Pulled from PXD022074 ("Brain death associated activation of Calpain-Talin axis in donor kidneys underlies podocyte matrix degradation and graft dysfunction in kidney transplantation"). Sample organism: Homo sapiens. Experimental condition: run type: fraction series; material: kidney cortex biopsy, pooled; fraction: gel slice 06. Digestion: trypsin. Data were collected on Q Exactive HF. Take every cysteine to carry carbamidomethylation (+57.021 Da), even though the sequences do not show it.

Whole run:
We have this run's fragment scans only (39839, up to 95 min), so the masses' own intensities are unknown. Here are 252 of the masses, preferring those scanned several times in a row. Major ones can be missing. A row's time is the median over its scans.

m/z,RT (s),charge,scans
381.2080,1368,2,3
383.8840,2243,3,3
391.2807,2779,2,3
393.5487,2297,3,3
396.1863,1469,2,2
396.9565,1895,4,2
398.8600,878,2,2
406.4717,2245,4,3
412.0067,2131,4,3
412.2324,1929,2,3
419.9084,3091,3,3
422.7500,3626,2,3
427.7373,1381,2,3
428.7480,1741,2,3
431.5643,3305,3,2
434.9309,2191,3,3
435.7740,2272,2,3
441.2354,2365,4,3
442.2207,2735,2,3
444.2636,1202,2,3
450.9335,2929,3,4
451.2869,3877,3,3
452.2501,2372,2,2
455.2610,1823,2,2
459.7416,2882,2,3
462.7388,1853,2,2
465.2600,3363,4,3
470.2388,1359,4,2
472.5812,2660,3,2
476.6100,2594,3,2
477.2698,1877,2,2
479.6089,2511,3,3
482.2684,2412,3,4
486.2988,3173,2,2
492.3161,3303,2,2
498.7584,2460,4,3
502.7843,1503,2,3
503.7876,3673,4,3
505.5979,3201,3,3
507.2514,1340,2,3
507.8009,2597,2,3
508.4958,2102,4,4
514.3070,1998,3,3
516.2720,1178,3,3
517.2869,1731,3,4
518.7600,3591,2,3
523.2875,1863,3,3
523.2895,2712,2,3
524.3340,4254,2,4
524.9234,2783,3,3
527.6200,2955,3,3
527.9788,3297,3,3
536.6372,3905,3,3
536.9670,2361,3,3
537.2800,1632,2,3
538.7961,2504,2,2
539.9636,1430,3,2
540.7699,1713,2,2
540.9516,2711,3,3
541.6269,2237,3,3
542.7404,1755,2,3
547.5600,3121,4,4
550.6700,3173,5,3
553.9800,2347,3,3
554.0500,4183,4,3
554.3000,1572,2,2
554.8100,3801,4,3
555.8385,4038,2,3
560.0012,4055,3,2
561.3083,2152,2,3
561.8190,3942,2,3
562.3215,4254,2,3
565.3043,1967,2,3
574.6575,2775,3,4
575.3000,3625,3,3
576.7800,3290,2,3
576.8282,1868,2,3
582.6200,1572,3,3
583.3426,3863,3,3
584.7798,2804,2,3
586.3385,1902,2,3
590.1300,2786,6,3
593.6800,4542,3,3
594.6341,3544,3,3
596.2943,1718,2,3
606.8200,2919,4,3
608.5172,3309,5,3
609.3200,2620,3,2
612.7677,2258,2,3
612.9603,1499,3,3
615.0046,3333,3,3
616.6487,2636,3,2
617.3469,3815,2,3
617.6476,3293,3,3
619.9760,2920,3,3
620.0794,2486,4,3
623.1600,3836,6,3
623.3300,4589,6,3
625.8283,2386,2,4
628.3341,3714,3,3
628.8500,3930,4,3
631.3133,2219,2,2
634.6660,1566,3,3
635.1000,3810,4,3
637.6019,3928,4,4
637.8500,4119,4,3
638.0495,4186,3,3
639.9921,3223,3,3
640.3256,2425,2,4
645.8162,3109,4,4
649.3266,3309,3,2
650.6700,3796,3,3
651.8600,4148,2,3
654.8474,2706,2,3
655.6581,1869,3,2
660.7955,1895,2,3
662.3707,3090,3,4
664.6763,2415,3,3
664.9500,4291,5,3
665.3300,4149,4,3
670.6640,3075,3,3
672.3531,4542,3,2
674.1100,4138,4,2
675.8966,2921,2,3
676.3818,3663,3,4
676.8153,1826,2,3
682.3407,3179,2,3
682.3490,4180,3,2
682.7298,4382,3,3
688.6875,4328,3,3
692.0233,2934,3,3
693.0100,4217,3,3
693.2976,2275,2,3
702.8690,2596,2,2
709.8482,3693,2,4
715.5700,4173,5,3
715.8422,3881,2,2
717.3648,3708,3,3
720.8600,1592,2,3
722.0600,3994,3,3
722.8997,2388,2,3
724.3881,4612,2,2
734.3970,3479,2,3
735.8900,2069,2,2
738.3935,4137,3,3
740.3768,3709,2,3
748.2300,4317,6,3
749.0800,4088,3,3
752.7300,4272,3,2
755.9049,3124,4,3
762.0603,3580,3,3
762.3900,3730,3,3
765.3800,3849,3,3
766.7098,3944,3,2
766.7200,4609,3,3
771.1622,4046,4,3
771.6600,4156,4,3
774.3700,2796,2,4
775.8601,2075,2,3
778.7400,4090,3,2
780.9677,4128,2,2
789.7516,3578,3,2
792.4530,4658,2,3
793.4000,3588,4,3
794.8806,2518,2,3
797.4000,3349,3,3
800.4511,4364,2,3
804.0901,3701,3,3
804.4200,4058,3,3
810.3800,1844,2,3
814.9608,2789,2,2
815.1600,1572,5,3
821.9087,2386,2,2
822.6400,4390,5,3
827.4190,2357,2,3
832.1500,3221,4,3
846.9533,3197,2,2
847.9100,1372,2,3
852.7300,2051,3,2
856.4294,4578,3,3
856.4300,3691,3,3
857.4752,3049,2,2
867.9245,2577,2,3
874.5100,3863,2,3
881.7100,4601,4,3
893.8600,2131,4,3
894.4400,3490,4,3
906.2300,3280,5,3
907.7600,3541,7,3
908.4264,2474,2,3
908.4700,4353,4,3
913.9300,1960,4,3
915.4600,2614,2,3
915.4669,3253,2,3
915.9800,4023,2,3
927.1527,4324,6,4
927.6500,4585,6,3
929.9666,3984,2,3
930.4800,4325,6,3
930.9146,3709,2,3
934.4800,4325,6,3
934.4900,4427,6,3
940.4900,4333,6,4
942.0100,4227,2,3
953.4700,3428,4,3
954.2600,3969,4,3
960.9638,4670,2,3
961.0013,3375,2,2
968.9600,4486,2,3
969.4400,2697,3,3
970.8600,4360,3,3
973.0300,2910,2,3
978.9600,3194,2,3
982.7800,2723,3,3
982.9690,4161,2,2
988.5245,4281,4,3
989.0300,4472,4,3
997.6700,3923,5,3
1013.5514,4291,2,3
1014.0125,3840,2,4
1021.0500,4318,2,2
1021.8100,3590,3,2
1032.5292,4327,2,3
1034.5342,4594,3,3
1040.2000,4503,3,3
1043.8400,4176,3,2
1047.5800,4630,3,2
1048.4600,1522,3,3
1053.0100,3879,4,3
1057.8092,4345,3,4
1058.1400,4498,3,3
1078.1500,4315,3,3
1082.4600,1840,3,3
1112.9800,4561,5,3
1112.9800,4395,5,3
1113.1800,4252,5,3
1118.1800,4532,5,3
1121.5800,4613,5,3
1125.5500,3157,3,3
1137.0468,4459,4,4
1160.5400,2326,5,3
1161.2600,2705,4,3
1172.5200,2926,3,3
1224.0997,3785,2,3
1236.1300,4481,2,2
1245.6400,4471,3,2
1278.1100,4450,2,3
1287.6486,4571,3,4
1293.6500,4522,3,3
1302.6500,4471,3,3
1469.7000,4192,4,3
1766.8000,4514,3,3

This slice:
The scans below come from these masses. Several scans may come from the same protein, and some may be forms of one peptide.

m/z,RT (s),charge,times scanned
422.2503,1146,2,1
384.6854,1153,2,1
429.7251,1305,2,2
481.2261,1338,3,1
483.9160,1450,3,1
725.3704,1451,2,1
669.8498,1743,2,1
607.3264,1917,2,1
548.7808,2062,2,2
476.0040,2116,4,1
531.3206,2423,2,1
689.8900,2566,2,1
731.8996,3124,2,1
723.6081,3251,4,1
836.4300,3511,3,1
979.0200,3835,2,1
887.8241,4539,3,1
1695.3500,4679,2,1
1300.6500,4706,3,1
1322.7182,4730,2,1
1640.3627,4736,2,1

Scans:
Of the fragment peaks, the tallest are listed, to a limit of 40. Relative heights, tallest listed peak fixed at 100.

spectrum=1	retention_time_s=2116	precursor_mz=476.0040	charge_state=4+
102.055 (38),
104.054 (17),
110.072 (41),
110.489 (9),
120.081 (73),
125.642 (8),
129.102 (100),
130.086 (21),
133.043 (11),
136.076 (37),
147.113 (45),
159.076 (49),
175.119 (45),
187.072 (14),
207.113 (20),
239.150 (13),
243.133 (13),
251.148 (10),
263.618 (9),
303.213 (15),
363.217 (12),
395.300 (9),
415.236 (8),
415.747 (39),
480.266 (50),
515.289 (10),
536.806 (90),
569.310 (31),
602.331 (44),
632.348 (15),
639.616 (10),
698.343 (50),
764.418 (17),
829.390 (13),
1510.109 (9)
Proposed peptide: VRPSEEMLELEKERR
Confidence in the match: 90%
From: PALM2-AKAP2 fusion protein (PALM2AKAP2, Q9Y2D5)
Fragment assignments: imm E (102.055), imm M (104.054), y1 (175.119), b2-NH3 (239.150), y6++ (415.747), y7++ (480.266), y8++ (536.806), b5 (569.310), y9++ (602.331), b6 (698.343), b7 (829.390)

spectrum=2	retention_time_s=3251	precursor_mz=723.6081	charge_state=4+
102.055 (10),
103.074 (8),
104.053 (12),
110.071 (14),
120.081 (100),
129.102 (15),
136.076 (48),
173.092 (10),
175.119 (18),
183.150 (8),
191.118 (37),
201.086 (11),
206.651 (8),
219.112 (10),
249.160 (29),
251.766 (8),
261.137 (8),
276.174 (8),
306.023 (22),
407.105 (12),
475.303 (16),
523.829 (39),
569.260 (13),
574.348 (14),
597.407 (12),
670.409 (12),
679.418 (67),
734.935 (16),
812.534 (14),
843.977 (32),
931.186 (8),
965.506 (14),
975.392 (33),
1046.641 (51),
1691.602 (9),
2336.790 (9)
Proposed peptide: YIEYMCDMVAEEPITPHSKPILVR
Confidence in the match: 90%
From: Cyclin-G-associated kinase (GAK, O14976)
Fragment assignments: imm E (102.055), imm M (104.053), imm H (110.071), imm Y (136.076), internal-AE-CO (173.092), y1 (175.119), internal-AE (201.086), a2 (249.160), internal-MCD (407.105), y8++ (475.303), y9++ (523.829), b4 (569.260), y10++ (574.348), y5 (597.407), y12-H2O++ (670.409), y12++ (679.418), y13-H2O++ (734.935), y7 (812.534), y15++ (843.977), y9 (1046.641)

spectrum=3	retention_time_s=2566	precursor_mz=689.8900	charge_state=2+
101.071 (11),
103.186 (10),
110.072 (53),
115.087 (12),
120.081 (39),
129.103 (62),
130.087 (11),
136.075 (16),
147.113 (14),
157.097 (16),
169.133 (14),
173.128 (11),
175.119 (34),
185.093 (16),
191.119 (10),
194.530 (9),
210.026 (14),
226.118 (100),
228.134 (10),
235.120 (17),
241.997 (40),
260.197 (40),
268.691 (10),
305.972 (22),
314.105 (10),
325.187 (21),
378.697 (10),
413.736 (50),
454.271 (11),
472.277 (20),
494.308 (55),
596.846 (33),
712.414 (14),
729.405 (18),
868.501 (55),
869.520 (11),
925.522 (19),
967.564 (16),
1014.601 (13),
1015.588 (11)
Proposed peptide: unidentified

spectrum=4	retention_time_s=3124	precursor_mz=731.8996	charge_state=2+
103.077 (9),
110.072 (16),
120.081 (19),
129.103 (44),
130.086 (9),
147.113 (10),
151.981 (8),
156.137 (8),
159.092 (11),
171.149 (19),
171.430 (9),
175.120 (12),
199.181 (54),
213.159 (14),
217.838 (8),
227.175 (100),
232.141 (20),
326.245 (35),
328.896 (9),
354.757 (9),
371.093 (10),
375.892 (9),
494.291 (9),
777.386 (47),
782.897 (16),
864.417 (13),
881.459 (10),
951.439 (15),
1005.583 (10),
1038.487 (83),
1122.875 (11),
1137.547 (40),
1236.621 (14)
Proposed peptide: LLVVSSSPYLGDGR
Confidence in the match: 99%
From: Maestro heat-like repeat-containing protein family member 1 (MROH1, Q8NDA8)
Fragment assignments: y1 (175.120), a2 (199.181), internal-LV (213.159), b2 (227.175), y2 (232.141), b3 (326.245), y7 (777.386), y8 (864.417), y9 (951.439), y10 (1038.487), y11 (1137.547), y12 (1236.621)

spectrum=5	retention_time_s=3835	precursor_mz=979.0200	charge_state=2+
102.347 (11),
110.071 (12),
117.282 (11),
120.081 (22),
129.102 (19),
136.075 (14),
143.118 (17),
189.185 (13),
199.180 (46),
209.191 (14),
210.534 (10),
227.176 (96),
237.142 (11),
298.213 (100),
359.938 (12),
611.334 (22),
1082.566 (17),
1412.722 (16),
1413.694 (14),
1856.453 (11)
Proposed peptide: LLAVFNSEQETITSLYK at M+1
Confidence in the match: 50%
Runners-up: LLAVFN(deam)SEQETITSLYK - 35%
From: Chloride channel protein ClC-Kb (CLCNKB, P51801) (or a close relative)
Fragment assignments under the best match: imm F (120.081), y1-H2O (129.102), imm Y (136.075), a2 (199.180), b2 (227.176), b3 (298.213), y5 (611.334), y9 (1082.566)

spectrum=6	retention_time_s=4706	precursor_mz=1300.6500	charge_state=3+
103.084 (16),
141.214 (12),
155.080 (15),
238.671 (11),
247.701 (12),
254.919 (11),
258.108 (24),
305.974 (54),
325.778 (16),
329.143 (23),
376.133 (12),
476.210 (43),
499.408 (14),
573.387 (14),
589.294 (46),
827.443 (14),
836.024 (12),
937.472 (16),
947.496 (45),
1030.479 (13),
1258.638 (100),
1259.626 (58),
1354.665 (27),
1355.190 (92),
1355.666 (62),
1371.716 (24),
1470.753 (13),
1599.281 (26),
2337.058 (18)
Proposed peptide: DAAAFLLSCQIPGLVKDCMEHAVLPVDGATLAEVMR at M+2
Confidence in the match: 35%
Runners-up: DAAAFLLSCQ(deam)IPGLVKDCMEHAVLPVDGATLAEVMR at M+1 - 25%; something else - 40%
From: Clustered mitochondria protein homolog (CLUH, O75153), if the peptide is right
Fragment assignments under the best match: b3 (258.108), b4 (329.143), b5 (476.210), b6 (589.294), y9 (947.496), y12 (1258.638), y25++ (1354.665), y13 (1371.716)

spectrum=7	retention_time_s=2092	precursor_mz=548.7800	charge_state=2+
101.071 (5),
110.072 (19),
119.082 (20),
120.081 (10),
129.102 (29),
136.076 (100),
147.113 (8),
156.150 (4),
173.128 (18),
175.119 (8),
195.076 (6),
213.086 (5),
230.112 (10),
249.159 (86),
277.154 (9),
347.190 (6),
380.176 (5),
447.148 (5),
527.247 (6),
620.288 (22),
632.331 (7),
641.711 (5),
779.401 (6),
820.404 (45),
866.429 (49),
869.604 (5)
Proposed peptide: YISIGSEAEK
Confidence in the match: 90%
From: Leucyl-cystinyl aminopeptidase (LNPEP, Q9UIQ6)
Fragment assignments: y1-H2O (129.102), imm Y (136.076), y1 (147.113), a2 (249.159), b2 (277.154), y3 (347.190), y6 (620.288), y8 (820.404)

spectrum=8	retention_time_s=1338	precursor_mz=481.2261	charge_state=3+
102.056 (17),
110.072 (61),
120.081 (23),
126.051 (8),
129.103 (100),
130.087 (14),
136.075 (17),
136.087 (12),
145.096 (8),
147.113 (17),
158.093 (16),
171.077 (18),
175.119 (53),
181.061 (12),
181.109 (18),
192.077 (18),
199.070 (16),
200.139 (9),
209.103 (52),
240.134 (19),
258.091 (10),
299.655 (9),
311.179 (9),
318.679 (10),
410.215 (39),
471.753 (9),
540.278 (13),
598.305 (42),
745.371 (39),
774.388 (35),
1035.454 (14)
Proposed peptide: AHTPCTPHTTYR
Confidence in the match: 90%
From: Signal-induced proliferation-associated protein 1 (SIPA1, Q96FS4)
Fragment assignments: imm H (110.072), imm Y (136.075), y1-NH3 (158.093), y1 (175.119), a2 (181.109), b2 (209.103), y4 (540.278), y6 (774.388)

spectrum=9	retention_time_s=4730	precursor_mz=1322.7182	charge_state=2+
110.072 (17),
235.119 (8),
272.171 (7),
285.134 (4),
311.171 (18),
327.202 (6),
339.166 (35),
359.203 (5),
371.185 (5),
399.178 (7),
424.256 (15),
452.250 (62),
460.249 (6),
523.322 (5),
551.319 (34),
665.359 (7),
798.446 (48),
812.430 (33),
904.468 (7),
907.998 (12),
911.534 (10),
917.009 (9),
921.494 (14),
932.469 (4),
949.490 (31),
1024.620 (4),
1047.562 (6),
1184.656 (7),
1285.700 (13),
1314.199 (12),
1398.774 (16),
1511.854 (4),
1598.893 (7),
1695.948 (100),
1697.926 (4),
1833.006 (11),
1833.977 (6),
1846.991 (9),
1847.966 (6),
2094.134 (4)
Proposed peptide: (pyro)-QGGLLVNFHPSILTCLLPQLTSPR
Confidence in the match: 99%
From: Cullin-associated NEDD8-dissociated protein 1 (CAND1, Q86VP6)
Fragment assignments: imm H (110.072), internal-HP (235.119), y2 (272.171), internal-FH (285.134), a4 (311.171), internal-LVN (327.202), b4 (339.166), y3 (359.203), internal-NFH (399.178), a5 (424.256), b5 (452.250), y4 (460.249), a6 (523.322), b6 (551.319), b7 (665.359), y7 (798.446), b8 (812.430), y16-H2O++ (907.998), y8 (911.534), y16++ (917.009), a9 (921.494), b9-NH3 (932.469), b9 (949.490), y9 (1024.620), y18++ (1047.562), y10 (1184.656), y11 (1285.700), parent-NH3++ (1314.199), y12 (1398.774), y13 (1511.854), y14 (1598.893), y15 (1695.948), y16 (1833.006), b17 (1846.991), y18 (2094.134)

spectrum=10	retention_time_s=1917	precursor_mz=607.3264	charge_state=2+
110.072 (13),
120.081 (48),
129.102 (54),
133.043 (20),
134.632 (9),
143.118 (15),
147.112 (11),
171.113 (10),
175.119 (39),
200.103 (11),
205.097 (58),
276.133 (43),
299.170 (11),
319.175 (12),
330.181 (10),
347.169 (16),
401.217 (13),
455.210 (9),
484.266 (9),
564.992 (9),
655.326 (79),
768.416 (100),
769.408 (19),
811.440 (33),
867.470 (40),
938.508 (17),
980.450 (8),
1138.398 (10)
Proposed peptide: FGAAVLGNHTAR
Confidence in the match: 99%
From: FK506-binding protein 15 (FKBP15, Q5T1M5)
Fragment assignments: imm H (110.072), imm F (120.081), internal-AV-CO (143.118), internal-AV (171.113), y1 (175.119), internal-GAA (200.103), b2 (205.097), b3 (276.133), internal-GAAV (299.170), a4 (319.175), y3-NH3 (330.181), b4 (347.169), y4 (484.266), y6 (655.326), y7 (768.416), y8 (867.470), y9 (938.508)

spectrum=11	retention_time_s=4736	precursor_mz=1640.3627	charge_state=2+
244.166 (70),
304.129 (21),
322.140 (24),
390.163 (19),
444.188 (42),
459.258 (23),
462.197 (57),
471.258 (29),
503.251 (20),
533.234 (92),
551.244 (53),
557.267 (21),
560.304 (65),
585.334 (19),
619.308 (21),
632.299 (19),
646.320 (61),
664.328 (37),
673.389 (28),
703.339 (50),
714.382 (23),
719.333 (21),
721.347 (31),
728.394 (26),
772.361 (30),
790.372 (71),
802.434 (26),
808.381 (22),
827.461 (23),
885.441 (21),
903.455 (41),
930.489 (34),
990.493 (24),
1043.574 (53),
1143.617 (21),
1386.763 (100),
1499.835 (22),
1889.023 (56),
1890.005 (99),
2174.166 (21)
Proposed peptide: SAASYALGSISVGNLPEYLPFVLQEITSQPK
Confidence in the match: 90%
From: Cullin-associated NEDD8-dissociated protein 1 (CAND1, Q86VP6)
Fragment assignments: y2 (244.166), internal-ASY-H2O (304.129), internal-ASY (322.140), internal-PEY (390.163), y4 (459.258), b5-H2O (462.197), internal-LPEY (503.251), b6-H2O (533.234), b6 (551.244), y5 (560.304), b7-H2O (646.320), b7 (664.328), y6 (673.389), b8-H2O (703.339), internal-PFVLQE (714.382), b8 (721.347), b9-H2O (790.372), y7 (802.434), b9 (808.381), b10-H2O (903.455), y8 (930.489), b11-H2O (990.493), y9 (1043.574), y12 (1386.763), y13 (1499.835), y16 (1889.023)

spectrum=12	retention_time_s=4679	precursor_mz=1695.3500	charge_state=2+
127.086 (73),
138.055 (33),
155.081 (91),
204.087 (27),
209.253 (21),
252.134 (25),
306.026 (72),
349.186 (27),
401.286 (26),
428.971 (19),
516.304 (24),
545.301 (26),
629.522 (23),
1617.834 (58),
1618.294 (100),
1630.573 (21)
Proposed peptide: GPPPPVGPAGSGYSGGLALAEYDQPYGGFLDILR at M+1
Confidence in the match: 55%
Runners-up: GPPPPVGPAGSGYSGGLALAEYDQ(deam)PYGGFLDILR - 5%; something else - 40%
From: Cyclin-G-associated kinase (GAK, O14976), if the peptide is right
Fragment assignments under the best match: a2 (127.086), b2 (155.081), b3 (252.134), b4 (349.186), y3 (401.286)

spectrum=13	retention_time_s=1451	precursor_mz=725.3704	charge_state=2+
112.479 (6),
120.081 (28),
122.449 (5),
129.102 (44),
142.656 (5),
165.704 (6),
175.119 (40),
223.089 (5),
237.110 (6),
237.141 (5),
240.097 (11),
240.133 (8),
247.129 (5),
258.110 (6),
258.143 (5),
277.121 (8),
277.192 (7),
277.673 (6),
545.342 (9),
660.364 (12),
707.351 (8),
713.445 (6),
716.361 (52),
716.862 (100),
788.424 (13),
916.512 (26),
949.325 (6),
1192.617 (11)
Proposed peptide: QEFEKQDELKR
Confidence in the match: 99%
From: Cullin-associated NEDD8-dissociated protein 1 (CAND1, Q86VP6) (or a close relative)
Fragment assignments: imm F (120.081), y1 (175.119), b2-H2O (240.097), internal-EK-H2O (240.133), b2 (258.110), internal-EK (258.143), y4 (545.342), y5 (660.364), parent-H2O++ (716.361), parent-NH3++ (716.862), y6 (788.424), y7 (916.512), y9 (1192.617)

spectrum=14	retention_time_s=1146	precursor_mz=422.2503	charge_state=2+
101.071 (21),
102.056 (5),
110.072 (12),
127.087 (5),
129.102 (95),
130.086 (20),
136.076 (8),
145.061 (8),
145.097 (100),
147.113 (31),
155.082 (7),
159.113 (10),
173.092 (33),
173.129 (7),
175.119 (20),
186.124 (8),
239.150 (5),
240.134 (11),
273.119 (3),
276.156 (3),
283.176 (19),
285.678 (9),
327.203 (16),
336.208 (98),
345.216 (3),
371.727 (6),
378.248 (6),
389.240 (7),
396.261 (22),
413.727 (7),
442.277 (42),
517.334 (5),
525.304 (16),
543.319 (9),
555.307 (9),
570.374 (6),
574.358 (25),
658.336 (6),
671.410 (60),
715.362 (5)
Proposed peptide: TAPGKIEK
Confidence in the match: 99%
From: PALM2-AKAP2 fusion protein (PALM2AKAP2, Q9Y2D5)
Fragment assignments: imm E (102.056), y1-H2O (129.102), y1-NH3 (130.086), a2 (145.097), y1 (147.113), b2-H2O (155.082), b2 (173.092), internal-GK (186.124), y2 (276.156), internal-PGK (283.176), y6-H2O++ (327.203), y6++ (336.208), y7++ (371.727), y3 (389.240), internal-PGKI (396.261), y4 (517.334), internal-PGKIE (525.304), y5 (574.358), y6 (671.410)

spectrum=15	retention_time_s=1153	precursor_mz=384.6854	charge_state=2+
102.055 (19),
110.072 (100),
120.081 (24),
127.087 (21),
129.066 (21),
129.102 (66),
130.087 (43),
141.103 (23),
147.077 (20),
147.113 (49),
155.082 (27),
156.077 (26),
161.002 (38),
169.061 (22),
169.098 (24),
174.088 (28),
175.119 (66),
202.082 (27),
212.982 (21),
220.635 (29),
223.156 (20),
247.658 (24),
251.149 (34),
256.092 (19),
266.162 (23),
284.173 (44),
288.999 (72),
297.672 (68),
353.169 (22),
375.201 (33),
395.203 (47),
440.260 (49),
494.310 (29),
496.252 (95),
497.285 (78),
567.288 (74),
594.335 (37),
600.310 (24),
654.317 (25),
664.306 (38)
Proposed peptide: NSATGYR
Confidence in the match: 99%
From: Leucyl-cystinyl aminopeptidase (LNPEP, Q9UIQ6)
Fragment assignments: a2 (174.088), y1 (175.119), b2 (202.082), b3-NH3 (256.092), y3 (395.203), y4 (496.252), y5 (567.288), y6 (654.317)

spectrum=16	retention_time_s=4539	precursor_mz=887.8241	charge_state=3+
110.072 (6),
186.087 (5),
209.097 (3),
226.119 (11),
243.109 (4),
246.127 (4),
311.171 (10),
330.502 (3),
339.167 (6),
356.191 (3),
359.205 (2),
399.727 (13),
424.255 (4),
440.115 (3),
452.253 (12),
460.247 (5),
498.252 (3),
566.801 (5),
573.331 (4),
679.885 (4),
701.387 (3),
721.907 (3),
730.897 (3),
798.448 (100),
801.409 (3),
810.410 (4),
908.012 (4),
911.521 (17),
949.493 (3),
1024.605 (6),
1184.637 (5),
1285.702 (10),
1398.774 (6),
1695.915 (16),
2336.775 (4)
Relative to scan 9, the neutral mass is about 17.03 Da heavier. Shared peaks include scan 9's y4, y7, y8, y9, y10, y11, y12 and y15. Shifted by that mass: that scan's b4 to 356.191.
Proposed peptide: QGGLLVNFHPSILTCLLPQLTSPR
Confidence in the match: 99%
From: Cullin-associated NEDD8-dissociated protein 1 (CAND1, Q86VP6)
Fragment assignments: imm H (110.072), b2 (186.087), internal-PQ (226.119), b3 (243.109), b4-NH3 (339.167), b4 (356.191), y3 (359.205), y7++ (399.727), b5-NH3 (452.253), y4 (460.247), b11-H2O++ (566.801), y5 (573.331), b13-H2O++ (679.885), y6 (701.387), b14-NH3++ (730.897), y7 (798.448), b15-H2O++ (810.410), y16-H2O++ (908.012), y8 (911.521), b9-NH3 (949.493), y9 (1024.605), y10 (1184.637), y11 (1285.702), y12 (1398.774), y15 (1695.915)

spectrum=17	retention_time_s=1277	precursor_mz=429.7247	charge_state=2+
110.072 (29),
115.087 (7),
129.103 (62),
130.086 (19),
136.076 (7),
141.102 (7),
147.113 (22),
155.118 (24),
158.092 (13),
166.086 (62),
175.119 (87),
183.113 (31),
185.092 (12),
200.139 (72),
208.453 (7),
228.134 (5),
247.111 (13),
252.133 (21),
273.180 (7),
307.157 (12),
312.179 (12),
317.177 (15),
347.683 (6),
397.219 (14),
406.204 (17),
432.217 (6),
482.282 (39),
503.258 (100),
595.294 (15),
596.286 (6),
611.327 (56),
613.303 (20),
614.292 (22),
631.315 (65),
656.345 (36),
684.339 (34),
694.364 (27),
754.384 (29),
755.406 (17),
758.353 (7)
Proposed peptide: NLQAQER
Confidence in the match: 90%
From: Maestro heat-like repeat-containing protein family member 1 (MROH1, Q8NDA8)
Fragment assignments: y1-NH3 (158.092), y1 (175.119), a2 (200.139), b2 (228.134), y4++ (252.133), y5-H2O++ (307.157), y3 (432.217), y4 (503.258), y5-H2O (613.303), y5-NH3 (614.292), y5 (631.315), b6 (684.339)

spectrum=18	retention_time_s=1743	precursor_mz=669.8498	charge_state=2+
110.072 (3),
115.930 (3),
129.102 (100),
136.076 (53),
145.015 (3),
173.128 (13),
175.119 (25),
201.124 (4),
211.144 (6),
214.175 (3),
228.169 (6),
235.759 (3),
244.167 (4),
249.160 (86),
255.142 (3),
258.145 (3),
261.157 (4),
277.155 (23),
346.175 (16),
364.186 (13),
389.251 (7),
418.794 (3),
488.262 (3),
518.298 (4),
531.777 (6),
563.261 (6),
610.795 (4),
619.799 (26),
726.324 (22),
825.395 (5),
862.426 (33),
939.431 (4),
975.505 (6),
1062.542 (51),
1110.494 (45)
Against scan 7, the neutral mass is about 242.14 Da heavier. Recurring here: scan 7's b2. Shifted by that mass: scan 7's y1 to 389.251 (y3 here), y6 to 862.426 (y8 here), y8 to 1062.542 (y10 here).
Proposed peptide: YISIGSEAEKNK
Confidence in the match: 99%
From: Leucyl-cystinyl aminopeptidase (LNPEP, Q9UIQ6)
Fragment assignments: y1-H2O (129.102), imm Y (136.076), internal-IS-CO (173.128), internal-IS (201.124), a2 (249.160), internal-EK (258.145), y2 (261.157), b2 (277.155), b3-H2O (346.175), b3 (364.186), y3 (389.251), y9++ (488.262), y4 (518.298), y10++ (531.777), y8 (862.426), y9 (975.505), y10 (1062.542)
Likely interfering peptide: VKGNNVYCLDR, charge 2, m/z 669.34; its peaks: y1 (175.119), b2 (228.169), y4 (563.261), y5 (726.324), y6 (825.395), y7 (939.431), y9 (1110.494)

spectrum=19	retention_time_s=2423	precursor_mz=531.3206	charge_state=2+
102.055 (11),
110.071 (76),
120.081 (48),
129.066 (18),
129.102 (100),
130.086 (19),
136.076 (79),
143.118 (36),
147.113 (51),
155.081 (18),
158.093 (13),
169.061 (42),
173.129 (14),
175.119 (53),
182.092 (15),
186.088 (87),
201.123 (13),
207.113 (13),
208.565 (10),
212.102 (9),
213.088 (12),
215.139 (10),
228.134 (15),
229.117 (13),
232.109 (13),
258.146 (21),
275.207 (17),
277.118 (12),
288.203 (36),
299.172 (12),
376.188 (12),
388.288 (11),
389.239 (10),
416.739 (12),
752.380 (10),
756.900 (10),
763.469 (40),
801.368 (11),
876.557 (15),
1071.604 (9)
Proposed peptide: GQLVEFLKK
Confidence in the match: 99%
From: Cyclin-G-associated kinase (GAK, O14976)
Fragment assignments: imm E (102.055), imm F (120.081), y1-H2O (129.102), y1-NH3 (130.086), y1 (147.113), a2 (158.093), b2-NH3 (169.061), b2 (186.088), y2 (275.207), b3 (299.172), internal-VEF (376.188), y3 (388.288), y6 (763.469), y7 (876.557)

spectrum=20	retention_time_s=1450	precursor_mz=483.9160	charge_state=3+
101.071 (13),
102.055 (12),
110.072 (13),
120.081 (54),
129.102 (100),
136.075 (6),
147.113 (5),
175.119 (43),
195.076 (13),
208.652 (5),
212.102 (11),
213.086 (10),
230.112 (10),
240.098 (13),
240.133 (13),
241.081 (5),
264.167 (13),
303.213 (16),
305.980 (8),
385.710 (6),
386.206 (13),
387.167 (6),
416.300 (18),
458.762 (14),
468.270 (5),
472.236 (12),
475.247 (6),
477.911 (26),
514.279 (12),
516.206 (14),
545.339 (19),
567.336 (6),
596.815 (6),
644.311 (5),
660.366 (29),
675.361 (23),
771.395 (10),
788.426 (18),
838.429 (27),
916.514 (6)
Same neutral mass as scan 13, in a different charge state and at about the same time. Shared peaks include scan 13's y1, y4, y5, y6 and y7.
Proposed peptide: QEFEKQDELKR
Confidence in the match: 99%
From: Cullin-associated NEDD8-dissociated protein 1 (CAND1, Q86VP6) (or a close relative)
Fragment assignments: a1 (101.071), imm E (102.055), imm F (120.081), y1 (175.119), y3++ (208.652), a2 (230.112), b2-H2O (240.098), b2-NH3 (241.081), y4-H2O++ (264.167), y2 (303.213), y6-H2O++ (385.710), y6-NH3++ (386.206), b3-H2O (387.167), y3 (416.300), y7++ (458.762), parent-H2O+++ (477.911), y8-H2O++ (514.279), b4-H2O (516.206), y4 (545.339), y9++ (596.815), y5 (660.366), y6-NH3 (771.395), y6 (788.426), y7 (916.514)

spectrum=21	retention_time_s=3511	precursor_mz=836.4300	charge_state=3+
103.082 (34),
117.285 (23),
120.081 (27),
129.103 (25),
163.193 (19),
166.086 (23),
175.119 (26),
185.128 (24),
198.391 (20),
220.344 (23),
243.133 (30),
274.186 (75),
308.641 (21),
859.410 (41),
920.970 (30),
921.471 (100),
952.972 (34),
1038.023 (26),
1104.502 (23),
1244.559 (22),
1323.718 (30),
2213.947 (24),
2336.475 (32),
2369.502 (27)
Proposed peptide: IAVM(ox)SFPAEGVESALKNNIEDVR at M+2
Confidence in the match: 90%
From: Cyclin-G-associated kinase (GAK, O14976)
Fragment assignments: imm F (120.081), y1 (175.119), b2 (185.128), y2 (274.186), y17++ (920.970), y17++ 13C (921.471), y19++ (1038.023)

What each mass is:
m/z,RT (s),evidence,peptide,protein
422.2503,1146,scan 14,TAPGKIEK,PALM2AKAP2
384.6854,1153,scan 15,NSATGYR,LNPEP
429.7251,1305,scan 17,NLQAQER,MROH1
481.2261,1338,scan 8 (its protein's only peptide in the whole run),AHTPCTPHTTYR,SIPA1 (rests on one peptide)
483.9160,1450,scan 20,QEFEKQDELKR,CAND1 (or a close relative)
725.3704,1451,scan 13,QEFEKQDELKR,CAND1 (or a close relative)
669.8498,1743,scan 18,YISIGSEAEKNK,LNPEP
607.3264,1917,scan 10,FGAAVLGNHTAR,FKBP15
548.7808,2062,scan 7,YISIGSEAEK,LNPEP
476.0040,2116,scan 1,VRPSEEMLELEKERR,PALM2AKAP2
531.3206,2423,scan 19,GQLVEFLKK,GAK
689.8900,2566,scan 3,unassigned,-
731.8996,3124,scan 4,LLVVSSSPYLGDGR,MROH1
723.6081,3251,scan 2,YIEYMCDMVAEEPITPHSKPILVR,GAK
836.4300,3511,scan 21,IAVM(ox)SFPAEGVESALKNNIEDVR at M+2,GAK
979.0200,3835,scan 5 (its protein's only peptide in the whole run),LLAVFNSEQETITSLYK at M+1 (uncertain),CLCNKB (or a close relative) (rests on one peptide)
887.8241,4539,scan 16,QGGLLVNFHPSILTCLLPQLTSPR,CAND1
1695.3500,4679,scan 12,GPPPPVGPAGSGYSGGLALAEYDQPYGGFLDILR at M+1 (uncertain),"GAK, if the peptide is right"
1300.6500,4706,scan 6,DAAAFLLSCQIPGLVKDCMEHAVLPVDGATLAEVMR at M+2 (only a guess),"CLUH, if the peptide is right"
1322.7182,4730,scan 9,(pyro)-QGGLLVNFHPSILTCLLPQLTSPR,CAND1
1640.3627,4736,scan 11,SAASYALGSISVGNLPEYLPFVLQEITSQPK,CAND1

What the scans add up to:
- Scans 1 and 14: 2 peptides of PALM2-AKAP2 fusion protein (PALM2AKAP2, Q9Y2D5). These scans cover residues 440-454 and 996-1003 of its 1103 residues.
- Scans 2, 19 and 21: 3 peptides of Cyclin-G-associated kinase (GAK, O14976). These scans cover residues 128-136, 417-439 and 555-578 of its 1311 residues. Scan 12 may belong here too.
- Scans 4 and 17: 2 peptides of Maestro heat-like repeat-containing protein family member 1 (MROH1, Q8NDA8). These scans cover residues 543-556 and 1242-1248 of its 1641 residues.
- Scans 7, 15 and 18: 3 peptides of Leucyl-cystinyl aminopeptidase (LNPEP, Q9UIQ6). These scans cover residues 90-96 and 881-892 of its 1025 residues.
- Scans 9, 11, 13, 16 and 20: 3 peptides of Cullin-associated NEDD8-dissociated protein 1 (CAND1, Q86VP6). These scans cover residues 165-188, 874-904 and 1164-1174 of its 1230 residues. 1 of the peptides could also come from a close relative.